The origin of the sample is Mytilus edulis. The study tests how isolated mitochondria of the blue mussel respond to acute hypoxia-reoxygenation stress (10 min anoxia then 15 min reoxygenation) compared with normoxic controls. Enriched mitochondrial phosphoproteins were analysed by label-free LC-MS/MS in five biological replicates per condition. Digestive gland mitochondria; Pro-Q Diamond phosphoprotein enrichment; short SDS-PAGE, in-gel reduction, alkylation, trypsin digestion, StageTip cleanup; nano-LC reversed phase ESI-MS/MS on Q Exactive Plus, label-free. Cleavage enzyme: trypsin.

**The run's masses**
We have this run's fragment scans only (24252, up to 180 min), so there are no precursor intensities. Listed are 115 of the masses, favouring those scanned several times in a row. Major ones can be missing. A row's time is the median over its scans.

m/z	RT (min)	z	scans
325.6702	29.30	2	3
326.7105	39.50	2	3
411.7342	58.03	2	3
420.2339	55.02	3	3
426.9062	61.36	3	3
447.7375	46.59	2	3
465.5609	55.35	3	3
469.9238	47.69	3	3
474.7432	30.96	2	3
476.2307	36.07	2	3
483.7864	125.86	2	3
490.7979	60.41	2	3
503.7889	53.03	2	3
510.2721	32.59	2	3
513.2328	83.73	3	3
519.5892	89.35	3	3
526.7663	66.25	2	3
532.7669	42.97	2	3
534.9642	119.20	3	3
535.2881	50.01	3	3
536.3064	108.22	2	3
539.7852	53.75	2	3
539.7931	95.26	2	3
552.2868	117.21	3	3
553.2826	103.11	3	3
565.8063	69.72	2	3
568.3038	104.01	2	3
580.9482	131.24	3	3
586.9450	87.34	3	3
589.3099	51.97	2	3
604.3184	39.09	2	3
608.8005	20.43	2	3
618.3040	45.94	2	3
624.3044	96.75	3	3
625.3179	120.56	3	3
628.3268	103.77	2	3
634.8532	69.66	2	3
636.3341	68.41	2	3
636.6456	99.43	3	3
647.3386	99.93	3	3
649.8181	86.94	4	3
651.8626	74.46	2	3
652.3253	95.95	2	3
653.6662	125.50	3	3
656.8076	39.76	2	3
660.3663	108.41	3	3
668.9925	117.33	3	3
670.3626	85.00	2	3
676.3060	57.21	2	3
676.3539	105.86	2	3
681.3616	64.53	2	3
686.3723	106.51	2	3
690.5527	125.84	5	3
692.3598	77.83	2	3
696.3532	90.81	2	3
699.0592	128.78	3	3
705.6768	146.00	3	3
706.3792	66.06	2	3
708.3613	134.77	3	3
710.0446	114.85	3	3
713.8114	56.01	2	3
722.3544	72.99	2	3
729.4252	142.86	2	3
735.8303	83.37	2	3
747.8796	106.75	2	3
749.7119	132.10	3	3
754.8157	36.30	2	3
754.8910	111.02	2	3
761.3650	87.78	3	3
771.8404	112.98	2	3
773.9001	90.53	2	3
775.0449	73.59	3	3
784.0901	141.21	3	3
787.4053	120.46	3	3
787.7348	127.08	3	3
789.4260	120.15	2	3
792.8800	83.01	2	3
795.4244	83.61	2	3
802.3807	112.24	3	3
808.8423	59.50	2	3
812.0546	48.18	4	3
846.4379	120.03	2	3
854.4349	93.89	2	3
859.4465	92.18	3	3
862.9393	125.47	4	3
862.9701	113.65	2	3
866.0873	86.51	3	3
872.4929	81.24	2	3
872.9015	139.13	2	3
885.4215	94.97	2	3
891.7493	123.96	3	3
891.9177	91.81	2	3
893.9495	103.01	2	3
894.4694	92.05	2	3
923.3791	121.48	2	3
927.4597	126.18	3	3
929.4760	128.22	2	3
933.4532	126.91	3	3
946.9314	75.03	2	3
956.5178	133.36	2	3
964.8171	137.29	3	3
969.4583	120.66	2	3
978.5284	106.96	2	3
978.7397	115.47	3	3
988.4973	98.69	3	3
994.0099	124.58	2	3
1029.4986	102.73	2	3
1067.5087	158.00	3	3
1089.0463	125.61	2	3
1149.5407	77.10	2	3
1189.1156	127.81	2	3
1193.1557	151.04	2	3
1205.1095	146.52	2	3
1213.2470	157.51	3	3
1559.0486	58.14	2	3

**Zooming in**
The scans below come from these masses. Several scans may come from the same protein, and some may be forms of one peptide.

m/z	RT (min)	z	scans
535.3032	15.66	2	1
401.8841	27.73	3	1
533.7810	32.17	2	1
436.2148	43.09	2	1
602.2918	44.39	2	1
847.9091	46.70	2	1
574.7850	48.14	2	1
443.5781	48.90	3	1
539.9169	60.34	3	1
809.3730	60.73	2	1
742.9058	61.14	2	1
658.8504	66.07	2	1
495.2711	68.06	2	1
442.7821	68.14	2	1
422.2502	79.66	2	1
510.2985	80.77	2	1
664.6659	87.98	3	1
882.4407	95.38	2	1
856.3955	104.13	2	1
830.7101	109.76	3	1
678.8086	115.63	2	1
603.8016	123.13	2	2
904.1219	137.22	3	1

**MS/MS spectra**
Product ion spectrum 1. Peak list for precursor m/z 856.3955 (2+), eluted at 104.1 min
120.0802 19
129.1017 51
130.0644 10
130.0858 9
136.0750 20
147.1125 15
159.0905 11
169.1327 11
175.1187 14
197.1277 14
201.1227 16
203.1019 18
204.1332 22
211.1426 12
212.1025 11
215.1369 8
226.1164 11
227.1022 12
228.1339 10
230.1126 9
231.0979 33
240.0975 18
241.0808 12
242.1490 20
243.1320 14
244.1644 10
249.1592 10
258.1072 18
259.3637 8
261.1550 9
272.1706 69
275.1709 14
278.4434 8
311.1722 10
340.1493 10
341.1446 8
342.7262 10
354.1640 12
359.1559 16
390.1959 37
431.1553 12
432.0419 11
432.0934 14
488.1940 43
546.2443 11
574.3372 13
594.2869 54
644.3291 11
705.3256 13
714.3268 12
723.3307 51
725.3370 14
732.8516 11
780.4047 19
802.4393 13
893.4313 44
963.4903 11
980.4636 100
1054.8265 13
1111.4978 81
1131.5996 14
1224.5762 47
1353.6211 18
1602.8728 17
Marked peaks:
| m/z | ion |
|---|---|
| 147.1125 | y(1)+ |
| 204.1332 | y(2)+ |
| 275.1709 | y(3)+ |
| 390.1959 | y(4)+ |
| 594.2869 | y(6)+ |
| 723.3307 | y(7)+ |
| 893.4313 | y(9)+ |
| 980.4636 | y(10)+ |
| 1111.4978 | y(11)+ |
| 1224.5762 | y(12)+ |
| 1353.6211 | y(13)+ |
| 231.0979 | b(2)+ |
| 359.1559 | b(3)+ |
| 488.1940 | b(4)+ |
| 129.1017 | y(1)-H2O+ |
| 130.0858 | y(1)-NH3+ |
| 705.3256 | y(7)-H2O+ |
| 732.8516 | y(14)-NH3++ |
| 341.1446 | b(3)-H2O+ |
| 714.3268 | b(6)-H2O+ |
| 203.1019 | a(2)+ |
| 215.1369 | internal-EL-CO |
| 230.1126 | internal-EQ-CO |
| 240.0975 | internal-EQ-H2O |
| 243.1320 | internal-EL |
| 258.1072 | internal-EQ |
| 120.0802 | F immonium |
Leading candidate: TEQELMSGIEGFDAGK
Certainty: secure, 99%

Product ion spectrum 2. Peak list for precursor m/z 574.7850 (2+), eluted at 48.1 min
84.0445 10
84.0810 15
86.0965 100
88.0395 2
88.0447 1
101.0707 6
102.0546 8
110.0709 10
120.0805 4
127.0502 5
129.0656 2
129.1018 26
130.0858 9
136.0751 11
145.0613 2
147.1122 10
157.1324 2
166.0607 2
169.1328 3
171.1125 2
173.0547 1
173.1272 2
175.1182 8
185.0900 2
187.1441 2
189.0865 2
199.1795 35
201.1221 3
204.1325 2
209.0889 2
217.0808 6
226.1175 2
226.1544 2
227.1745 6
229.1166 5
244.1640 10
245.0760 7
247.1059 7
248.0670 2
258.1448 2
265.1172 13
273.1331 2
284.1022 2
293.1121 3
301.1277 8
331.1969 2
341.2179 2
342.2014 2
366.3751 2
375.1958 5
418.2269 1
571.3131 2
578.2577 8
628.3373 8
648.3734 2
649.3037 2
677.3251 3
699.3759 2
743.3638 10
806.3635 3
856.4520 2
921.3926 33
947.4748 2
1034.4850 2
Marked peaks:
| m/z | ion |
|---|---|
| 147.1122 | y(1)+ |
| 375.1958 | y(3)+ |
| 571.3131 | y(5)+ |
| 628.3373 | y(6)+ |
| 743.3638 | y(7)+ |
| 856.4520 | y(8)+ |
| 293.1121 | b(2)+ |
| 129.1018 | y(1)-H2O+ |
| 130.0858 | y(1)-NH3+ |
| 102.0546 | a(1)+ |
| 265.1172 | a(2)+ |
| 84.0445 | E-H2O immonium |
| 84.0810 | K-NH3 immonium |
| 86.0965 | L/I immonium |
| 88.0395 | D immonium |
| 136.0751 | Y immonium |
Leading candidate: EYIDGPVNNK
Certainty: probable, 90%
Further peaks fit a co-eluting peptide: LIDEVC[Carbamidomethyl]SSPK/2 at m/z 574.29, with b(2)+ 227.1745, y(2)+ 244.1640, y(3)+ 331.1969, b(3)+ 342.2014, y(4)+ 418.2269, y(5)+ 578.2577, y(6)+ 677.3251, y(7)+ 806.3635, y(8)+ 921.3926

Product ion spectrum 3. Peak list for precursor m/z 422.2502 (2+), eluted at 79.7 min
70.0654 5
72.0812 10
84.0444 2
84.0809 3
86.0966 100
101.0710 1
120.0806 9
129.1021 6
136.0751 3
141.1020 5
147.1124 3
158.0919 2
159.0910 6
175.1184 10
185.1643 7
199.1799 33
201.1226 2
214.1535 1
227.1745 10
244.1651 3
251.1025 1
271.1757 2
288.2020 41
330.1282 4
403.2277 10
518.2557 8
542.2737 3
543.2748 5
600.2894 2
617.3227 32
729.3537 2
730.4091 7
Marked peaks:
| m/z | ion |
|---|---|
| 175.1184 | y(1)+ |
| 288.2020 | y(2)+ |
| 403.2277 | y(3)+ |
| 518.2557 | y(4)+ |
| 617.3227 | y(5)+ |
| 730.4091 | y(6)+ |
| 227.1745 | b(2)+ |
| 158.0919 | y(1)-NH3+ |
| 271.1757 | y(2)-NH3+ |
| 199.1799 | a(2)+ |
| 330.1282 | internal-VDD |
| 72.0812 | V immonium |
| 86.0966 | L/I immonium |
Leading candidate: LLVDDLR
Certainty: secure, 98%

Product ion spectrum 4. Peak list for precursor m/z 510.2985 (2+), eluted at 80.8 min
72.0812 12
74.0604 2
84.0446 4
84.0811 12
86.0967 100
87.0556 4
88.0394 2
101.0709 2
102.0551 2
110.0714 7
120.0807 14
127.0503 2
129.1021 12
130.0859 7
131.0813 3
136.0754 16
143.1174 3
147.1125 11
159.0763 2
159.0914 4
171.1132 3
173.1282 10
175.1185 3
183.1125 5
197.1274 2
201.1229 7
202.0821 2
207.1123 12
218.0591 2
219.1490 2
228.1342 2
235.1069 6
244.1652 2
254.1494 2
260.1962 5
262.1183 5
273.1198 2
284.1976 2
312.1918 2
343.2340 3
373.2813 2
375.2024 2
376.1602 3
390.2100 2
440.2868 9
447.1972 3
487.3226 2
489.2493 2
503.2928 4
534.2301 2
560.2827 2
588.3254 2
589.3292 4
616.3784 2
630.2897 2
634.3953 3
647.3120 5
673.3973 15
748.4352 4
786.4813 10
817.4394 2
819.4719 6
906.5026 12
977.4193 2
Marked peaks:
| m/z | ion |
|---|---|
| 147.1125 | y(1)+ |
| 260.1962 | y(2)+ |
| 373.2813 | y(3)+ |
| 487.3226 | y(4)+ |
| 244.1652 | y(4)++ |
| 634.3953 | y(5)+ |
| 748.4352 | y(6)+ |
| 819.4719 | y(7)+ |
| 906.5026 | y(8)+ |
| 201.1229 | b(2)+ |
| 647.3120 | b(6)+ |
| 129.1021 | y(1)-H2O+ |
| 130.0859 | y(1)-NH3+ |
| 183.1125 | b(2)-H2O+ |
| 254.1494 | b(3)-H2O+ |
| 630.2897 | b(6)-NH3+ |
| 173.1282 | a(2)+ |
| 131.0813 | internal-SA-CO |
| 159.0763 | internal-SA |
| 228.1342 | internal-NI |
| 262.1183 | internal-NF |
| 273.1198 | internal-SAN |
| 375.2024 | internal-FNI |
| 376.1602 | internal-NFN |
| 447.1972 | internal-ANFN |
| 84.0811 | K-NH3 immonium |
| 86.0967 | L/I immonium |
| 87.0556 | N immonium |
| 120.0807 | F immonium |
Leading candidate: ISANFNILK
Certainty: secure, 99%

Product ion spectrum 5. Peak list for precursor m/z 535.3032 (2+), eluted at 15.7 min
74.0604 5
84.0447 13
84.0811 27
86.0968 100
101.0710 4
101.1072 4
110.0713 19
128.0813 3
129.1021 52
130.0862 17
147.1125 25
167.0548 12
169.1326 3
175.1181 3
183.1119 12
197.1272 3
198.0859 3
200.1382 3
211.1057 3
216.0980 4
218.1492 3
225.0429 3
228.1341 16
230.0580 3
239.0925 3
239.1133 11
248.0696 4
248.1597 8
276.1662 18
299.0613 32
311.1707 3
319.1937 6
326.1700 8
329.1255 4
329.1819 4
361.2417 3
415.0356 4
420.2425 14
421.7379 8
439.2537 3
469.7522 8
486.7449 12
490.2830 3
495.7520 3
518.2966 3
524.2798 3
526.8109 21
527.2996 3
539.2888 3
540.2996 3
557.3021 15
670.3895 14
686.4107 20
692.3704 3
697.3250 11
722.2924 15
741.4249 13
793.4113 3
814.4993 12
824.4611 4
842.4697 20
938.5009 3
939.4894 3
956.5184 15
Marked peaks:
| m/z | ion |
|---|---|
| 147.1125 | y(1)+ |
| 218.1492 | y(2)+ |
| 319.1937 | y(3)+ |
| 420.2425 | y(4)+ |
| 557.3021 | y(5)+ |
| 670.3895 | y(6)+ |
| 741.4249 | y(7)+ |
| 842.4697 | y(8)+ |
| 421.7379 | y(8)++ |
| 956.5184 | y(9)+ |
| 228.1341 | b(2)+ |
| 329.1819 | b(3)+ |
| 129.1021 | y(1)-H2O+ |
| 130.0862 | y(1)-NH3+ |
| 539.2888 | y(5)-H2O+ |
| 824.4611 | y(8)-H2O+ |
| 938.5009 | y(9)-H2O+ |
| 939.4894 | y(9)-NH3+ |
| 469.7522 | y(9)-H2O++ |
| 211.1057 | b(2)-NH3+ |
| 311.1707 | b(3)-H2O+ |
| 200.1382 | a(2)+ |
| 198.0859 | internal-NT-H2O |
| 216.0980 | internal-NT |
| 239.1133 | internal-HT |
| 74.0604 | T immonium |
| 84.0811 | K-NH3 immonium |
| 86.0968 | L/I immonium |
| 101.1072 | K immonium |
| 110.0713 | H immonium |
Leading candidate: INTALHTTAK
Certainty: secure, 99%

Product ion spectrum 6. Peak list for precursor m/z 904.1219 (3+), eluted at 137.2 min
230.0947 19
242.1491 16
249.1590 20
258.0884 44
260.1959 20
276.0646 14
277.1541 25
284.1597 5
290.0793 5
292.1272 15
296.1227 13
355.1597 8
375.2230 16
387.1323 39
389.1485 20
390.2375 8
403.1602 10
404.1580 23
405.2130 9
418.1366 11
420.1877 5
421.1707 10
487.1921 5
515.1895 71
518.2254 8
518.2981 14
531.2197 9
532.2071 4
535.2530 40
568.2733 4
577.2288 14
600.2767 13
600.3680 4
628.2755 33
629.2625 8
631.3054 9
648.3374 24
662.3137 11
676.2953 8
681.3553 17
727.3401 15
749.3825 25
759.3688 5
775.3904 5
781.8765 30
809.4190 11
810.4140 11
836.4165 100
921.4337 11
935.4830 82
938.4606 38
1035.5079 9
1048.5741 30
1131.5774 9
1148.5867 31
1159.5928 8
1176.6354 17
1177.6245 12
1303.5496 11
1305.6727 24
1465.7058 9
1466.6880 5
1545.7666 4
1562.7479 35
Marked peaks:
| m/z | ion |
|---|---|
| 260.1959 | y(2)+ |
| 375.2230 | y(3)+ |
| 535.2530 | y(4)+ |
| 648.3374 | y(5)+ |
| 749.3825 | y(6)+ |
| 836.4165 | y(7)+ |
| 935.4830 | y(8)+ |
| 1048.5741 | y(9)+ |
| 1176.6354 | y(10)+ |
| 1305.6727 | y(11)+ |
| 1465.7058 | y(12)+ |
| 1562.7479 | y(13)+ |
| 781.8765 | y(13)++ |
| 277.1541 | b(2)+ |
| 390.2375 | b(3)+ |
| 518.2981 | b(4)+ |
| 681.3553 | b(5)+ |
| 809.4190 | b(6)+ |
| 938.4606 | b(7)+ |
| 1035.5079 | b(8)+ |
| 1148.5867 | b(9)+ |
| 518.2254 | y(4)-NH3+ |
| 631.3054 | y(5)-NH3+ |
| 1159.5928 | y(10)-NH3+ |
| 921.4337 | b(7)-NH3+ |
| 1131.5774 | b(9)-NH3+ |
| 249.1590 | a(2)+ |
| 230.0947 | internal-PC[Carbamidomethyl]-CO |
| 242.1491 | internal-LQ |
| 258.0884 | internal-PC[Carbamidomethyl] |
| 276.0646 | internal-C[Carbamidomethyl]D |
| 290.0793 | internal-C[Carbamidomethyl]E |
| 292.1272 | internal-QY |
| 355.1597 | internal-QEP |
| 387.1323 | internal-PC[Carbamidomethyl]E |
| 389.1485 | internal-LC[Carbamidomethyl]D |
| 403.1602 | internal-YQE-H2O |
| 405.2130 | internal-LQY |
| 418.1366 | internal-C[Carbamidomethyl]EQ |
| 420.1877 | internal-QYQ |
| 421.1707 | internal-YQE |
| 515.1895 | internal-PC[Carbamidomethyl]EQ |
| 531.2197 | internal-C[Carbamidomethyl]EQL |
| 628.2755 | internal-PC[Carbamidomethyl]EQL |
| 727.3401 | internal-PC[Carbamidomethyl]EQLV |
Leading candidate: YLLQYQEPIPC[Carbamidomethyl]EQLVSTLC[Carbamidomethyl]DIK
Certainty: secure, 99%

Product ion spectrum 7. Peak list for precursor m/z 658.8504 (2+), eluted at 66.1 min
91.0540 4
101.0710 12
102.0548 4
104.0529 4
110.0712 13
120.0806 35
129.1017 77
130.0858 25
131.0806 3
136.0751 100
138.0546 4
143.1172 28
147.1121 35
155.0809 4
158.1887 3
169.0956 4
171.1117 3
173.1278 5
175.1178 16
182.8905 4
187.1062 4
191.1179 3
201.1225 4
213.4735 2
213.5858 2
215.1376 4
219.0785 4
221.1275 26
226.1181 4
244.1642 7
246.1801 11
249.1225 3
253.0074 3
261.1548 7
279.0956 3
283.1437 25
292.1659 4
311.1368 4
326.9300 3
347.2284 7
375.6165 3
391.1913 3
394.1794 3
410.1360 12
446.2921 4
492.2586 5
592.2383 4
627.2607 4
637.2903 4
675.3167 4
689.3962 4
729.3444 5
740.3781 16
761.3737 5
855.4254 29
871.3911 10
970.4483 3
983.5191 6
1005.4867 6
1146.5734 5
Marked peaks:
| m/z | ion |
|---|---|
| 147.1121 | y(1)+ |
| 246.1801 | y(2)+ |
| 347.2284 | y(3)+ |
| 446.2921 | y(4)+ |
| 855.4254 | y(7)+ |
| 983.5191 | y(8)+ |
| 492.2586 | y(8)++ |
| 1146.5734 | y(9)+ |
| 171.1117 | b(2)+ |
| 871.3911 | b(7)+ |
| 970.4483 | b(8)+ |
| 129.1017 | y(1)-H2O+ |
| 130.0858 | y(1)-NH3+ |
| 143.1172 | a(2)+ |
| 173.1278 | internal-VT-CO |
| 201.1225 | internal-VT |
| 279.0956 | internal-DY |
| 292.1659 | internal-YK |
| 394.1794 | internal-YMV |
| 410.1360 | internal-DYM |
| 104.0529 | M immonium |
| 136.0751 | Y immonium |
Leading candidate: GLYKDYMVTVK
Certainty: secure, 99%

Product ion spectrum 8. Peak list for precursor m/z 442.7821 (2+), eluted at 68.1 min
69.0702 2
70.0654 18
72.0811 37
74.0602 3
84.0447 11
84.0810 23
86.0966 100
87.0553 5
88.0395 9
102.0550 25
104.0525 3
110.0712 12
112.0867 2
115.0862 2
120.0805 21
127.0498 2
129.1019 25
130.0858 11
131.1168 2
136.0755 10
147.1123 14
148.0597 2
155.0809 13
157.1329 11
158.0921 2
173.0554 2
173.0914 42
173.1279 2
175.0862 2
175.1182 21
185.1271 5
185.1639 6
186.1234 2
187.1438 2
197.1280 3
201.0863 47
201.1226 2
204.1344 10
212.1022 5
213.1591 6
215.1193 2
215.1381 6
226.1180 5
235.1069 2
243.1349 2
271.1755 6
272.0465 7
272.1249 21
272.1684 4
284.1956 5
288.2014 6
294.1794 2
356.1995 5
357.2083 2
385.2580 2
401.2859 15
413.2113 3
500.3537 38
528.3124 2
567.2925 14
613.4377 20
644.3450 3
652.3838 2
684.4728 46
Marked peaks:
| m/z | ion |
|---|---|
| 175.1182 | y(1)+ |
| 288.2014 | y(2)+ |
| 401.2859 | y(3)+ |
| 500.3537 | y(4)+ |
| 613.4377 | y(5)+ |
| 684.4728 | y(6)+ |
| 201.0863 | b(2)+ |
| 272.1249 | b(3)+ |
| 158.0921 | y(1)-NH3+ |
| 271.1755 | y(2)-NH3+ |
| 173.0914 | a(2)+ |
| 157.1329 | internal-AI-CO |
| 185.1271 | internal-AI |
| 185.1639 | internal-IV-CO |
| 213.1591 | internal-IV |
| 284.1956 | internal-AIV |
| 72.0811 | V immonium |
| 84.0447 | E-H2O immonium |
| 86.0966 | L/I immonium |
| 102.0550 | E immonium |
| 112.0867 | R-NH3 immonium |
Leading candidate: AEAIVLIR
Certainty: secure, 99%

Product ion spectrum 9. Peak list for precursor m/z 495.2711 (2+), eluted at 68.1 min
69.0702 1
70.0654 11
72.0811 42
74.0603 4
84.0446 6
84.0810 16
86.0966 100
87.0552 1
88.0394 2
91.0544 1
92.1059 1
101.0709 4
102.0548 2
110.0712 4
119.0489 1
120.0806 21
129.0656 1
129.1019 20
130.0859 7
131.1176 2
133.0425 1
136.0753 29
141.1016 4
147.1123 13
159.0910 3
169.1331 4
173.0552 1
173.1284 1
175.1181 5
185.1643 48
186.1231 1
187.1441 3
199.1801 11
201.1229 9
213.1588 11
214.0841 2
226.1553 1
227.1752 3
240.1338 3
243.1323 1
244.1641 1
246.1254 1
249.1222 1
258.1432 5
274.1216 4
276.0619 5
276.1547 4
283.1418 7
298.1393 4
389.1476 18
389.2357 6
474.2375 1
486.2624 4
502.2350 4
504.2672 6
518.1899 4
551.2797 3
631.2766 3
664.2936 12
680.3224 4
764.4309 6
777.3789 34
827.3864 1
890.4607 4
Marked peaks:
| m/z | ion |
|---|---|
| 147.1123 | y(1)+ |
| 276.1547 | y(2)+ |
| 389.2357 | y(3)+ |
| 504.2672 | y(4)+ |
| 664.2936 | y(5)+ |
| 777.3789 | y(6)+ |
| 890.4607 | y(7)+ |
| 213.1588 | b(2)+ |
| 129.1019 | y(1)-H2O+ |
| 130.0859 | y(1)-NH3+ |
| 258.1432 | y(2)-H2O+ |
| 185.1643 | a(2)+ |
| 486.2624 | prec-H2O++ |
| 199.1801 | internal-IL-CO |
| 227.1752 | internal-IL |
| 243.1323 | internal-LE |
| 246.1254 | internal-LC[Carbamidomethyl]-CO |
| 274.1216 | internal-LC[Carbamidomethyl] |
| 276.0619 | internal-C[Carbamidomethyl]D |
| 389.1476 | internal-LC[Carbamidomethyl]D |
| 502.2350 | internal-ILC[Carbamidomethyl]D |
| 518.1899 | internal-C[Carbamidomethyl]DLE |
| 72.0811 | V immonium |
| 84.0446 | E-H2O immonium |
| 84.0810 | K-NH3 immonium |
| 86.0966 | L/I immonium |
| 88.0394 | D immonium |
| 102.0548 | E immonium |
| 133.0425 | C(cam) immonium |
Leading candidate: VILC[Carbamidomethyl]DLEK
Certainty: secure, 98%

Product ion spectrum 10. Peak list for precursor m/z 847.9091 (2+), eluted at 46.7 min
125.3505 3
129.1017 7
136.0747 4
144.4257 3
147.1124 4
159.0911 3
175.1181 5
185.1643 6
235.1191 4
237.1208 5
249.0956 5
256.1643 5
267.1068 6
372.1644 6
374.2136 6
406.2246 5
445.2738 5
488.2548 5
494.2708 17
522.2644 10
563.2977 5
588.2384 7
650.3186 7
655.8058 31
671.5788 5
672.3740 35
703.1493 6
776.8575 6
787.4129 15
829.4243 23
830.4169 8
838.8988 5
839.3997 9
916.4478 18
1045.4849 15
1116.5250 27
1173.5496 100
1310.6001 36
Marked peaks:
| m/z | ion |
|---|---|
| 175.1181 | y(1)+ |
| 374.2136 | y(3)+ |
| 488.2548 | y(4)+ |
| 672.3740 | y(6)+ |
| 787.4129 | y(7)+ |
| 916.4478 | y(8)+ |
| 1045.4849 | y(9)+ |
| 1116.5250 | y(10)+ |
| 1173.5496 | y(11)+ |
| 1310.6001 | y(12)+ |
| 655.8058 | y(12)++ |
| 776.8575 | y(14)++ |
| 256.1643 | b(3)+ |
| 522.2644 | b(5)+ |
| 650.3186 | b(7)+ |
| 494.2708 | a(5)+ |
| 838.8988 | prec-H2O++ |
| 839.3997 | prec-NH3++ |
| 249.0956 | internal-EH-H2O |
| 267.1068 | internal-EH |
Leading candidate: AAIEHGAEEDAINQAR
Certainty: secure, 99%

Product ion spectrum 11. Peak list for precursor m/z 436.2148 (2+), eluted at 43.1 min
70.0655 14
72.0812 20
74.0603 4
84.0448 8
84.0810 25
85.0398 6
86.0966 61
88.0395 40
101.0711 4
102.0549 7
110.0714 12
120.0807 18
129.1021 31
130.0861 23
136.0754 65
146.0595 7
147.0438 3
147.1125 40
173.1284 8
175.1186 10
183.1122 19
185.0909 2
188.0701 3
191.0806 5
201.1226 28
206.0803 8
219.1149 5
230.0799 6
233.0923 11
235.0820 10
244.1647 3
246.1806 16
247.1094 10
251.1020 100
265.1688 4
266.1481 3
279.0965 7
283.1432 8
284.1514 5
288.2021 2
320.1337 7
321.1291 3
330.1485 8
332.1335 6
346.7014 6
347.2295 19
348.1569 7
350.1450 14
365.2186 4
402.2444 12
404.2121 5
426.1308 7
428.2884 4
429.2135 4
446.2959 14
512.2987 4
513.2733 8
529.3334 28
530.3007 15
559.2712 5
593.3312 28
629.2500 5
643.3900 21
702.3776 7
Compared with scan 7, this peptide measures about 445.27 Da lighter. Recurring here: scan 7's y(1)+, y(2)+, y(3)+ and y(4)+. Moved by the same mass: scan 7's b(7)+ to 426.1308 (b(3)+ here).
Marked peaks:
| m/z | ion |
|---|---|
| 147.1125 | y(1)+ |
| 246.1806 | y(2)+ |
| 347.2295 | y(3)+ |
| 446.2959 | y(4)+ |
| 593.3312 | y(5)+ |
| 279.0965 | b(2)+ |
| 426.1308 | b(3)+ |
| 129.1021 | y(1)-H2O+ |
| 130.0861 | y(1)-NH3+ |
| 428.2884 | y(4)-H2O+ |
| 529.3334 | y(5)-CH4SO+ |
| 88.0395 | a(1)+ |
| 251.1020 | a(2)+ |
| 404.2121 | prec-CH4SO++ |
| 173.1284 | internal-VT-CO |
| 183.1122 | internal-VT-H2O |
| 201.1226 | internal-VT |
| 219.1149 | internal-M[Oxidation]V-CO |
| 247.1094 | internal-M[Oxidation]V |
| 330.1485 | internal-M[Oxidation]VT-H2O |
| 348.1569 | internal-M[Oxidation]VT |
| 72.0812 | V immonium |
| 74.0603 | T immonium |
| 84.0810 | K-NH3 immonium |
| 136.0754 | Y immonium |
Leading candidate: DYM[Oxidation]VTVK
Certainty: secure, 98%

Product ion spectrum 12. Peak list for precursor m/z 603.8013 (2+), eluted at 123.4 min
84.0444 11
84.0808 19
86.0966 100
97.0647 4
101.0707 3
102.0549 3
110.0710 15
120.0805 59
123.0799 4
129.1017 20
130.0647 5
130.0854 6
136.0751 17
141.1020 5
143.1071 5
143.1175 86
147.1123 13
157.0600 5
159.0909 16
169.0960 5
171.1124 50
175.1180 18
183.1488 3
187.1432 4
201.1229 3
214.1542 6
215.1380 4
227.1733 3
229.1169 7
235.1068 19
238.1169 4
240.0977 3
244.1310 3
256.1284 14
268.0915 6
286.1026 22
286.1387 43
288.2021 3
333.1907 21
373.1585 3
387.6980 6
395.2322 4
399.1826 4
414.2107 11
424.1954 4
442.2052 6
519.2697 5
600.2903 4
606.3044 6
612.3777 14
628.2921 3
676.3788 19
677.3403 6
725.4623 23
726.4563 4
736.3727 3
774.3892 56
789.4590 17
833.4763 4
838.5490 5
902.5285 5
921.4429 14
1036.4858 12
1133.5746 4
Marked peaks:
| m/z | ion |
|---|---|
| 147.1123 | y(1)+ |
| 333.1907 | y(2)+ |
| 519.2697 | y(3)+ |
| 606.3044 | y(4)+ |
| 677.3403 | y(5)+ |
| 774.3892 | y(6)+ |
| 387.6980 | y(6)++ |
| 1036.4858 | y(8)+ |
| 171.1124 | b(2)+ |
| 286.1387 | b(3)+ |
| 129.1017 | y(1)-H2O+ |
| 130.0854 | y(1)-NH3+ |
| 143.1175 | a(2)+ |
| 141.1020 | internal-PA-CO |
| 169.0960 | internal-PA |
| 201.1229 | internal-LD-CO |
| 229.1169 | internal-LD |
| 238.1169 | internal-PAS-H2O |
| 256.1284 | internal-PAS |
| 442.2052 | internal-PASW |
| 84.0808 | K-NH3 immonium |
| 86.0966 | L/I immonium |
| 120.0805 | F immonium |
| 159.0909 | W immonium |
Leading candidate: GLDFPASWWK
Certainty: secure, 99%

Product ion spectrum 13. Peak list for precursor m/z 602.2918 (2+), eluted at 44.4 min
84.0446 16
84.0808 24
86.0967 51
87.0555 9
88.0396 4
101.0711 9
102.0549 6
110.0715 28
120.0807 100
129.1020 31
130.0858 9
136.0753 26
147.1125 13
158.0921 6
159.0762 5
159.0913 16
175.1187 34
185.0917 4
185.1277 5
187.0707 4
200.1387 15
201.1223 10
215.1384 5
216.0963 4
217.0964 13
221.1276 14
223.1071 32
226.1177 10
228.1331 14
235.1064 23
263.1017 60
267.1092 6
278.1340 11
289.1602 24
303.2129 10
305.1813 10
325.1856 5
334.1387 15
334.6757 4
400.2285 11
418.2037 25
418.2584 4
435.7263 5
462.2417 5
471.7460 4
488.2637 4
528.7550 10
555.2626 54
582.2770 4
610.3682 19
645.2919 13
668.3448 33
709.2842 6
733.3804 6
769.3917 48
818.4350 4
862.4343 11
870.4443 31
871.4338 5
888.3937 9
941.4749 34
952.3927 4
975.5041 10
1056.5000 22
Marked peaks:
| m/z | ion |
|---|---|
| 175.1187 | y(1)+ |
| 289.1602 | y(2)+ |
| 418.2037 | y(3)+ |
| 555.2626 | y(4)+ |
| 668.3448 | y(5)+ |
| 334.6757 | y(5)++ |
| 769.3917 | y(6)+ |
| 870.4443 | y(7)+ |
| 435.7263 | y(7)++ |
| 941.4749 | y(8)+ |
| 1056.5000 | y(9)+ |
| 528.7550 | y(9)++ |
| 263.1017 | b(2)+ |
| 334.1387 | b(3)+ |
| 158.0921 | y(1)-NH3+ |
| 462.2417 | y(8)-H2O++ |
| 235.1064 | a(2)+ |
| 159.0762 | internal-DA-CO |
| 187.0707 | internal-DA |
| 215.1384 | internal-TL |
| 267.1092 | internal-HE |
| 84.0446 | E-H2O immonium |
| 86.0967 | L/I immonium |
| 87.0555 | N immonium |
| 88.0396 | D immonium |
| 102.0549 | E immonium |
| 110.0715 | H immonium |
| 120.0807 | F immonium |
Leading candidate: FDATTLHENR
Certainty: secure, 99%

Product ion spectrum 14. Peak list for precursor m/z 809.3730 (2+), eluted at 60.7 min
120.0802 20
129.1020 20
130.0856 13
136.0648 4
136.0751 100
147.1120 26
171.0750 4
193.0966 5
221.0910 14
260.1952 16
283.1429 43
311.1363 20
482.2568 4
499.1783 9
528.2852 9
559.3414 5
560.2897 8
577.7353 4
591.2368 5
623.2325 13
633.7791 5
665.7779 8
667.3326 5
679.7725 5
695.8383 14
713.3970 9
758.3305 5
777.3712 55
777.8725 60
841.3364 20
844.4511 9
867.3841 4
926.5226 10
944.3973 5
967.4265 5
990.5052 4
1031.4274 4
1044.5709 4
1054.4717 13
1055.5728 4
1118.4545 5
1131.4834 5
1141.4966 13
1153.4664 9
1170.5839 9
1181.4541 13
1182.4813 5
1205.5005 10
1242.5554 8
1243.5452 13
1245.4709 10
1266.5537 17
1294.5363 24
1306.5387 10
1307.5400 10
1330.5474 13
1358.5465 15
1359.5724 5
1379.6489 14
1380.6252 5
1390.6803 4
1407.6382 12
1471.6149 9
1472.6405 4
Marked peaks:
| m/z | ion |
|---|---|
| 147.1120 | y(1)+ |
| 260.1952 | y(2)+ |
| 990.5052 | y(8)+ |
| 560.2897 | y(9)++ |
| 221.0910 | b(2)+ |
| 499.1783 | b(4)+ |
| 841.3364 | b(7)+ |
| 1245.4709 | b(10)+ |
| 623.2325 | b(10)++ |
| 1358.5465 | b(11)+ |
| 679.7725 | b(11)++ |
| 1471.6149 | b(12)+ |
| 129.1020 | y(1)-H2O+ |
| 130.0856 | y(1)-NH3+ |
| 713.3970 | y(6)-CH4SO+ |
| 926.5226 | y(8)-CH4SO+ |
| 528.2852 | y(9)-CH4SO++ |
| 1170.5839 | y(10)-CH4SO+ |
| 1379.6489 | y(11)-H2O+ |
| 1380.6252 | y(11)-NH3+ |
| 1181.4541 | b(10)-CH4SO+ |
| 1294.5363 | b(11)-CH4SO+ |
| 193.0966 | a(2)+ |
| 1330.5474 | a(11)+ |
| 777.3712 | prec-CH4SO++ |
| 136.0751 | Y immonium |
| 777.8725 | prec-CH4SO++ isotope |
Leading candidate: YGYDEGRPC[Carbamidomethyl]M[Oxidation]LIK
Certainty: secure, 99%

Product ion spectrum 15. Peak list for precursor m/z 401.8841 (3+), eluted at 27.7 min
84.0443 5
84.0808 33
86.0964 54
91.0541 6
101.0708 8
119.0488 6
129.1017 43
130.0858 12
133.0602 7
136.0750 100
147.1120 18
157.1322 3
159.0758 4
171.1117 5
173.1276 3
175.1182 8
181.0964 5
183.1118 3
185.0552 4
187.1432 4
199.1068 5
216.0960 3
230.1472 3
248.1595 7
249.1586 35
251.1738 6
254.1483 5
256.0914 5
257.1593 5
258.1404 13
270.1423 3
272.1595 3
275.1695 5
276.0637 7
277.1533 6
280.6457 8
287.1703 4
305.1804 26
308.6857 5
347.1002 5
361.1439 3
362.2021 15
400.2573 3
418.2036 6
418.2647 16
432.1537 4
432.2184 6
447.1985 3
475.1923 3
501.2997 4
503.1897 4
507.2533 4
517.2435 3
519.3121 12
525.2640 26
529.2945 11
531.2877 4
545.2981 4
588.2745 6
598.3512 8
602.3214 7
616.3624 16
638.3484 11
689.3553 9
Marked peaks:
| m/z | ion |
|---|---|
| 147.1120 | y(1)+ |
| 248.1595 | y(2)+ |
| 305.1804 | y(3)+ |
| 418.2647 | y(4)+ |
| 519.3121 | y(5)+ |
| 616.3624 | y(6)+ |
| 308.6857 | y(6)++ |
| 517.2435 | b(4)+ |
| 588.2745 | b(5)+ |
| 129.1017 | y(1)-H2O+ |
| 130.0858 | y(1)-NH3+ |
| 230.1472 | y(2)-H2O+ |
| 287.1703 | y(3)-H2O+ |
| 400.2573 | y(4)-H2O+ |
| 501.2997 | y(5)-H2O+ |
| 598.3512 | y(6)-H2O+ |
| 602.3214 | prec++ |
| 254.1483 | internal-TIG-H2O |
| 270.1423 | internal-APT |
| 272.1595 | internal-TIG |
| 347.1002 | internal-DC[Carbamidomethyl]A |
| 475.1923 | internal-KDC[Carbamidomethyl]A |
| 84.0808 | K-NH3 immonium |
| 86.0964 | L/I immonium |
Leading candidate: LKDC[Carbamidomethyl]APTIGTK
Certainty: secure, 99%

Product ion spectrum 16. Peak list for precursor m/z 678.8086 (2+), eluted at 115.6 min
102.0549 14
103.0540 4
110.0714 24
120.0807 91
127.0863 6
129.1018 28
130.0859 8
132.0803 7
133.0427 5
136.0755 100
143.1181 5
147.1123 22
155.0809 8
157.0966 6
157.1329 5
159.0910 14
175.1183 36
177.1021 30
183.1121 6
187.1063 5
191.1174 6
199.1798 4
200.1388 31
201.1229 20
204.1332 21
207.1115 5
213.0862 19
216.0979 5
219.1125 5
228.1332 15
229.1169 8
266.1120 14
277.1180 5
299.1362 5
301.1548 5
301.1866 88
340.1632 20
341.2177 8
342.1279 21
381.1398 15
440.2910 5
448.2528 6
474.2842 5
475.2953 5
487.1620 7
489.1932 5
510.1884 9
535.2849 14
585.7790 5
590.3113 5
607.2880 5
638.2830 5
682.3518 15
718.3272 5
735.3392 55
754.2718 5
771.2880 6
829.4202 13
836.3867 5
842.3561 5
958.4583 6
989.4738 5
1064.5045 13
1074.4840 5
Marked peaks:
| m/z | ion |
|---|---|
| 147.1123 | y(1)+ |
| 204.1332 | y(2)+ |
| 301.1866 | y(3)+ |
| 448.2528 | y(4)+ |
| 535.2849 | y(5)+ |
| 682.3518 | y(6)+ |
| 829.4202 | y(7)+ |
| 958.4583 | y(8)+ |
| 585.7790 | y(10)++ |
| 129.1018 | y(1)-H2O+ |
| 130.0859 | y(1)-NH3+ |
| 187.1063 | y(2)-NH3+ |
| 266.1120 | b(3)-H2O+ |
| 381.1398 | b(4)-H2O+ |
| 102.0549 | a(1)+ |
| 342.1279 | internal-PDE |
| 489.1932 | internal-PDEF |
| 120.0807 | F immonium |
Leading candidate: EGPDEFFSFPGK
Certainty: secure, 99%

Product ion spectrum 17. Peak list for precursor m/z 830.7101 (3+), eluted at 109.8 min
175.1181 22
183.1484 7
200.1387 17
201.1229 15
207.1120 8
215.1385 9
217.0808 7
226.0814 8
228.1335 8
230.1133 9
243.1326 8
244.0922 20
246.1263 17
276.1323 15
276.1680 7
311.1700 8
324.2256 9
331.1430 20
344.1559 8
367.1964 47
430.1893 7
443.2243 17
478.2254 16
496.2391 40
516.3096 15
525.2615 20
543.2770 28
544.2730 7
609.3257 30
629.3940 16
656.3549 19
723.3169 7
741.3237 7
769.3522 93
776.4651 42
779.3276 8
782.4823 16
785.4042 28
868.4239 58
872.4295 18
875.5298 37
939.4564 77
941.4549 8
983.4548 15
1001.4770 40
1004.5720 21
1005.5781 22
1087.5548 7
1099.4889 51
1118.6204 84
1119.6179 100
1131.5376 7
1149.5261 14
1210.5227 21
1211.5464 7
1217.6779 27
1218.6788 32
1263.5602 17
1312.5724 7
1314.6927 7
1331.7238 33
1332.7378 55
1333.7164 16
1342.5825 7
Marked peaks:
| m/z | ion |
|---|---|
| 367.1964 | y(3)+ |
| 496.2391 | y(4)+ |
| 609.3257 | y(5)+ |
| 769.3522 | y(6)+ |
| 868.4239 | y(7)+ |
| 939.4564 | y(8)+ |
| 1099.4889 | y(9)+ |
| 1342.5825 | y(11)+ |
| 543.2770 | b(5)+ |
| 656.3549 | b(6)+ |
| 785.4042 | b(7)+ |
| 872.4295 | b(8)+ |
| 1001.4770 | b(9)+ |
| 1263.5602 | b(11)+ |
| 478.2254 | y(4)-H2O+ |
| 1210.5227 | y(10)-NH3+ |
| 525.2615 | b(5)-H2O+ |
| 983.4548 | b(9)-H2O+ |
| 215.1385 | internal-EL-CO |
| 217.0808 | internal-ES |
| 243.1326 | internal-EL |
| 244.0922 | internal-DQ |
| 331.1430 | internal-C[Carbamidomethyl]AV |
| 430.1893 | internal-GDKE |
Leading candidate: IGDKELESEFDQC[Carbamidomethyl]AVC[Carbamidomethyl]IEGYK
Certainty: secure, 99%

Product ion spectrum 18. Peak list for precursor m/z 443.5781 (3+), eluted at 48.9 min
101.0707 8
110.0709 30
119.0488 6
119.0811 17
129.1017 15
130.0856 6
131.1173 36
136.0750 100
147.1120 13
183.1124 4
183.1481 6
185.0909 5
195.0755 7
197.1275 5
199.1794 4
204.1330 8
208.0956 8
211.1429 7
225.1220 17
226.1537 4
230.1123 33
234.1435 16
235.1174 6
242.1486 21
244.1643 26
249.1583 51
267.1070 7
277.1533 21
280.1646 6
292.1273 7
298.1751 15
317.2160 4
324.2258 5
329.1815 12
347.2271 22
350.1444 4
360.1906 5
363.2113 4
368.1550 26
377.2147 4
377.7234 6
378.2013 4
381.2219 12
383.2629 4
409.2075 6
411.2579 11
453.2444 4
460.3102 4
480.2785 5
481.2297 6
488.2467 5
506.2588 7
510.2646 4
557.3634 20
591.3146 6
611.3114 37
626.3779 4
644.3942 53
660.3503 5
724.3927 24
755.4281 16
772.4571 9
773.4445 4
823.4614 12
Marked peaks:
| m/z | ion |
|---|---|
| 147.1120 | y(1)+ |
| 244.1643 | y(2)+ |
| 381.2219 | y(3)+ |
| 510.2646 | y(4)+ |
| 611.3114 | y(5)+ |
| 724.3927 | y(6)+ |
| 823.4614 | y(7)+ |
| 277.1533 | b(2)+ |
| 378.2013 | b(3)+ |
| 506.2588 | b(4)+ |
| 129.1017 | y(1)-H2O+ |
| 130.0856 | y(1)-NH3+ |
| 226.1537 | y(2)-H2O+ |
| 363.2113 | y(3)-H2O+ |
| 360.1906 | b(3)-H2O+ |
| 488.2467 | b(4)-H2O+ |
| 249.1583 | a(2)+ |
| 230.1123 | internal-TQ |
| 235.1174 | internal-HP |
| 267.1070 | internal-EH |
| 329.1815 | internal-TQV |
| 350.1444 | internal-TEH-H2O |
| 368.1550 | internal-TEH |
| 101.0707 | Q immonium |
| 110.0709 | H immonium |
| 136.0750 | Y immonium |
Leading candidate: YITQVITEHPK
Certainty: secure, 99%

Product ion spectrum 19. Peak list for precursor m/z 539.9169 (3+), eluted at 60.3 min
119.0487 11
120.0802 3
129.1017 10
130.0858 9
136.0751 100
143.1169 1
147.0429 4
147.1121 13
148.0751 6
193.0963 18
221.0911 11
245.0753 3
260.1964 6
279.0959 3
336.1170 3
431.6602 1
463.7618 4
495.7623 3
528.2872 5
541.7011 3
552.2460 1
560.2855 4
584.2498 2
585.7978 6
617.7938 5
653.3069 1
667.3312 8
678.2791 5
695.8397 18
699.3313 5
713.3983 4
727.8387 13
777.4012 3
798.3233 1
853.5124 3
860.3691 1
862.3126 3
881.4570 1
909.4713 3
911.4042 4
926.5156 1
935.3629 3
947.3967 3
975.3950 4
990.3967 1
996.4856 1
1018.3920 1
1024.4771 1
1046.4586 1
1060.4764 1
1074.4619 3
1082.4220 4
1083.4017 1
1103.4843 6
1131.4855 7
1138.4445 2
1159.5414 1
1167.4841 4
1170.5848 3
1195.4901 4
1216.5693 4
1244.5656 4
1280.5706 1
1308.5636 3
Same neutral mass as scan 14, at another charge and at about the same time. The peaks in common include scan 14's b(2)+, y(1)+, y(2)+ and y(9)++.
Marked peaks:
| m/z | ion |
|---|---|
| 147.1121 | y(1)+ |
| 260.1964 | y(2)+ |
| 777.4012 | y(6)+ |
| 495.7623 | y(8)++ |
| 560.2855 | y(9)++ |
| 617.7938 | y(10)++ |
| 699.3313 | y(11)++ |
| 727.8387 | y(12)++ |
| 221.0911 | b(2)+ |
| 129.1017 | y(1)-H2O+ |
| 130.0858 | y(1)-NH3+ |
| 713.3983 | y(6)-CH4SO+ |
| 926.5156 | y(8)-CH4SO+ |
| 463.7618 | y(8)-CH4SO++ |
| 528.2872 | y(9)-CH4SO++ |
| 1170.5848 | y(10)-CH4SO+ |
| 1216.5693 | y(10)-H2O+ |
| 585.7978 | y(10)-CH4SO++ |
| 667.3312 | y(11)-CH4SO++ |
| 695.8397 | y(12)-CH4SO++ |
| 193.0963 | a(2)+ |
| 245.0753 | internal-DE |
| 279.0959 | internal-YD |
| 336.1170 | internal-GYD |
| 136.0751 | Y immonium |
Leading candidate: YGYDEGRPC[Carbamidomethyl]M[Oxidation]LIK
Certainty: secure, 99%

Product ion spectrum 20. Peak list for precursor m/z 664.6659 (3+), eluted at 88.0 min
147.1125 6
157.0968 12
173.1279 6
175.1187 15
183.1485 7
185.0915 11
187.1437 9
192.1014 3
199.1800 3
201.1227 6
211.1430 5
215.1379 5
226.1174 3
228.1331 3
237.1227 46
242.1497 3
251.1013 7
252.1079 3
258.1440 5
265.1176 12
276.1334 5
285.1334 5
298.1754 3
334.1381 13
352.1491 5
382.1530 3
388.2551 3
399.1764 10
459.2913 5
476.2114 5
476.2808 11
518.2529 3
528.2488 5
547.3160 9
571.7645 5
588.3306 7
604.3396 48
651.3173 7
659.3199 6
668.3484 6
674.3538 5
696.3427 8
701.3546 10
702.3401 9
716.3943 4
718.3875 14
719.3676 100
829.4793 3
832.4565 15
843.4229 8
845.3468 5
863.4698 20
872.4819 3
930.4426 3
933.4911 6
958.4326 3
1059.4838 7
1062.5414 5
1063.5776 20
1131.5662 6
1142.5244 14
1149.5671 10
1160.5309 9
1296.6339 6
Marked peaks:
| m/z | ion |
|---|---|
| 175.1187 | y(1)+ |
| 476.2808 | y(4)+ |
| 547.3160 | y(5)+ |
| 604.3396 | y(6)+ |
| 719.3676 | y(7)+ |
| 832.4565 | y(8)+ |
| 933.4911 | y(9)+ |
| 1062.5414 | y(10)+ |
| 1149.5671 | y(11)+ |
| 1296.6339 | y(12)+ |
| 185.0915 | b(2)+ |
| 298.1754 | b(3)+ |
| 696.3427 | b(6)+ |
| 843.4229 | b(7)+ |
| 930.4426 | b(8)+ |
| 1059.4838 | b(9)+ |
| 1160.5309 | b(10)+ |
| 701.3546 | y(7)-H2O+ |
| 702.3401 | y(7)-NH3+ |
| 1131.5662 | y(11)-H2O+ |
| 1142.5244 | b(10)-H2O+ |
| 571.7645 | b(10)-H2O++ |
| 157.0968 | a(2)+ |
| 668.3484 | a(6)+ |
| 183.1485 | internal-PI-CO |
| 187.1437 | internal-TI-CO |
| 211.1430 | internal-PI |
| 215.1379 | internal-TI |
| 252.1079 | internal-NH |
| 285.1334 | internal-HF |
| 399.1764 | internal-FNH |
Leading candidate: SPIFNHFSETIN[Deamidated]GASTLR
Certainty: secure, 99%

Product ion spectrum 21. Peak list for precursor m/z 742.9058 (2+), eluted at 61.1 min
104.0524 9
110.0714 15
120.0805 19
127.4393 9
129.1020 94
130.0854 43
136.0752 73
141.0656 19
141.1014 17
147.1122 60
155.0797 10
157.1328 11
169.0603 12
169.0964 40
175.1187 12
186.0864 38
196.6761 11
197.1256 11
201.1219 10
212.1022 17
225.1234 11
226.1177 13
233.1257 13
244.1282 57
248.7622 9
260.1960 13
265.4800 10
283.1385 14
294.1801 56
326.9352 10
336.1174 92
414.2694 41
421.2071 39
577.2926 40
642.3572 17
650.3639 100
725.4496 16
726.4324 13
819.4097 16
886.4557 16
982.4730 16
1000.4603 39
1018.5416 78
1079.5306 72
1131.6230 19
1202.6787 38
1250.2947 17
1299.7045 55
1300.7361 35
Marked peaks:
| m/z | ion |
|---|---|
| 147.1122 | y(1)+ |
| 260.1960 | y(2)+ |
| 414.2694 | y(4)+ |
| 642.3572 | y(6)+ |
| 1018.5416 | y(9)+ |
| 1131.6230 | y(10)+ |
| 1202.6787 | y(11)+ |
| 1299.7045 | y(12)+ |
| 650.3639 | y(12)++ |
| 186.0864 | b(2)+ |
| 283.1385 | b(3)+ |
| 129.1020 | y(1)-H2O+ |
| 130.0854 | y(1)-NH3+ |
| 169.0603 | b(2)-NH3+ |
| 141.1014 | internal-PA-CO |
| 155.0797 | internal-PG |
| 169.0964 | internal-PA |
| 212.1022 | internal-NP |
| 104.0524 | M immonium |
| 136.0752 | Y immonium |
Leading candidate: ANPALGYRPMPGLK
Certainty: secure, 99%

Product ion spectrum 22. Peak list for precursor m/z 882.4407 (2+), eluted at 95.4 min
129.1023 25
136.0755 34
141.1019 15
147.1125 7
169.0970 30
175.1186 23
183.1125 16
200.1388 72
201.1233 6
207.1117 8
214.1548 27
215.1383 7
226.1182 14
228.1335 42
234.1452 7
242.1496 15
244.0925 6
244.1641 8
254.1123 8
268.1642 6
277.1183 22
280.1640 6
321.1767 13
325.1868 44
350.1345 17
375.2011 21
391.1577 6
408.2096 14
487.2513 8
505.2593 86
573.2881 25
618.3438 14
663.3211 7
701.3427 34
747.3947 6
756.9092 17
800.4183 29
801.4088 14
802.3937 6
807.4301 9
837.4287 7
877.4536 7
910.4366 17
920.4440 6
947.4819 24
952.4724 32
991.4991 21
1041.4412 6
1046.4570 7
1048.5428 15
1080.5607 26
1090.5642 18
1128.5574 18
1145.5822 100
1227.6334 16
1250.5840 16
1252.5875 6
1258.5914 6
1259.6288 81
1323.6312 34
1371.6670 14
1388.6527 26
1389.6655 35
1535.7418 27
Marked peaks: none made
Leading candidate: no reliable match

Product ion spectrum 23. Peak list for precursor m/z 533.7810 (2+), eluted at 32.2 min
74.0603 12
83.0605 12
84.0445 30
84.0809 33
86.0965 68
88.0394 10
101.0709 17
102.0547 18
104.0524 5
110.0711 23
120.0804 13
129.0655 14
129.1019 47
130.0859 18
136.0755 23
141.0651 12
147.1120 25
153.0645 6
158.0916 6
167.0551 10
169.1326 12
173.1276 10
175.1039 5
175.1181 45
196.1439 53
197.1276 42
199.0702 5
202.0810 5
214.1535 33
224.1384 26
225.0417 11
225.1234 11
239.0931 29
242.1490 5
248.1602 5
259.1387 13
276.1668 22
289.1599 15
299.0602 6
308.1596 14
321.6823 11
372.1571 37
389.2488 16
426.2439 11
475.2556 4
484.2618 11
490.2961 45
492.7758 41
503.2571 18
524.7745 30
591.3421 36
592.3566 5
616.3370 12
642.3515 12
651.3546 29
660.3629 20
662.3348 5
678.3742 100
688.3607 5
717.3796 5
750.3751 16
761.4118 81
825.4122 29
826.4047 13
Marked peaks:
| m/z | ion |
|---|---|
| 175.1181 | y(1)+ |
| 276.1668 | y(2)+ |
| 389.2488 | y(3)+ |
| 490.2961 | y(4)+ |
| 591.3421 | y(5)+ |
| 678.3742 | y(6)+ |
| 825.4122 | y(7)+ |
| 242.1490 | b(2)+ |
| 158.0916 | y(1)-NH3+ |
| 259.1387 | y(2)-NH3+ |
| 660.3629 | y(6)-H2O+ |
| 761.4118 | y(7)-CH4SO+ |
| 224.1384 | b(2)-H2O+ |
| 225.1234 | b(2)-NH3+ |
| 372.1571 | b(3)-NH3+ |
| 101.0709 | a(1)+ |
| 214.1535 | a(2)+ |
| 524.7745 | prec-H2O++ |
| 74.0603 | T immonium |
| 84.0445 | Q-NH3 immonium |
| 86.0965 | L/I immonium |
| 104.0524 | M immonium |
Leading candidate: QLM[Oxidation]STTLTR
Certainty: secure, 99%

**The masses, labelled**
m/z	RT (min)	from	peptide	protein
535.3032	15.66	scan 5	INTALHTTAK	EF-hand domain-containing protein (A0A8S3UX55)
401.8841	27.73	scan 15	LKDC[Carbamidomethyl]APTIGTK	ATP1B (A0A8S3V676)
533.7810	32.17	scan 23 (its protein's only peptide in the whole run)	QLM[Oxidation]STTLTR	Uncharacterized protein (A0A8S3S9U1) (rests on one peptide)
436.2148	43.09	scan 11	DYM[Oxidation]VTVK	ATP1B (A0A8S3V676)
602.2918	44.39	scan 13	FDATTLHENR	HP domain-containing protein (A0A8S3SYM4)
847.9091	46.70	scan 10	AAIEHGAEEDAINQAR	NBEA (A0A8S3RH47)
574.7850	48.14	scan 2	EYIDGPVNNK	EF-hand domain-containing protein (A0A8S3UX55)
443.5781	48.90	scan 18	YITQVITEHPK	Protein farnesyltransferase/geranylgeranyltransferase type-1 subunit alpha (A0A8S3UN23)
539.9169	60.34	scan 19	YGYDEGRPC[Carbamidomethyl]M[Oxidation]LIK	ATP1B (A0A8S3V676)
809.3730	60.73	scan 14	YGYDEGRPC[Carbamidomethyl]M[Oxidation]LIK	ATP1B (A0A8S3V676)
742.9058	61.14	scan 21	ANPALGYRPMPGLK	ATP1B (A0A8S3V676)
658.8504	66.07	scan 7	GLYKDYMVTVK	ATP1B (A0A8S3V676)
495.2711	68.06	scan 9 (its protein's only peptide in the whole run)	VILC[Carbamidomethyl]DLEK	3-hydroxyacyl-CoA dehydrogenase type-2 (A0A8S3SHT2) (rests on one peptide)
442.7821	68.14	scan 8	AEAIVLIR	E3 ubiquitin-protein ligase RNF130,RING finger protein 150,Protein goliath,E3 ubiquitin-protein ligase RNF128,E3 ubiquitin-protein ligase RNF149 (A0A8S3V2U0)
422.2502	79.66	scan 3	LLVDDLR	Protein farnesyltransferase/geranylgeranyltransferase type-1 subunit alpha (A0A8S3UN23)
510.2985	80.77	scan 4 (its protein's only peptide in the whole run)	ISANFNILK	SLC44A2_4_5 (A0A8S3U6C4) (rests on one peptide)
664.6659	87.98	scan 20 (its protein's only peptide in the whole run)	SPIFNHFSETIN[Deamidated]GASTLR	ABC-type glutathione-S-conjugate transporter (A0A8S3RAR4) (rests on one peptide)
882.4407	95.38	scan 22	no label	-
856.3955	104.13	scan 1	TEQELMSGIEGFDAGK	Thymosin beta (A0A8S3RLW7)
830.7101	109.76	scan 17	IGDKELESEFDQC[Carbamidomethyl]AVC[Carbamidomethyl]IEGYK	E3 ubiquitin-protein ligase RNF130,RING finger protein 150,Protein goliath,E3 ubiquitin-protein ligase RNF128,E3 ubiquitin-protein ligase RNF149 (A0A8S3V2U0)
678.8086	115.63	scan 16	EGPDEFFSFPGK	NBEA (A0A8S3RH47)
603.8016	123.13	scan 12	GLDFPASWWK	EF-hand domain-containing protein (A0A8S3UX55)
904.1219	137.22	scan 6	YLLQYQEPIPC[Carbamidomethyl]EQLVSTLC[Carbamidomethyl]DIK	Proteasome subunit alpha type (A0A8S3QEN5)

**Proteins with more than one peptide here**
- Scans 2, 5 and 12: 3 peptides of EF-hand domain-containing protein (MEDL_61897, A0A8S3UX55). These scans cover residues 75-84 and 289-308 of its 311 residues.
- Scans 3 and 18: 2 peptides of Protein farnesyltransferase/geranylgeranyltransferase type-1 subunit alpha (MEDL_57126, A0A8S3UN23). These scans cover residues 104-114 and 176-182 of its 290 residues.
- Scans 7, 11, 14, 15, 19 and 21: 5 peptides of ATP1B (MEDL_63627, A0A8S3V676). These scans cover residues 81-94, 154-177 and 205-215 of its 226 residues.
- Scans 8 and 17: 2 peptides of E3 ubiquitin-protein ligase RNF130,RING finger protein 150,Protein goliath,E3 ubiquitin-protein ligase RNF128,E3 ubiquitin-protein ligase RNF149 (MEDL_64016, A0A8S3V2U0). These scans cover residues 141-161 and 243-250 of its 316 residues.
- Scans 10 and 16: 2 peptides of NBEA (MEDL_22140, A0A8S3RH47). These scans cover residues 184-195 and 1721-1736 of its 1861 residues.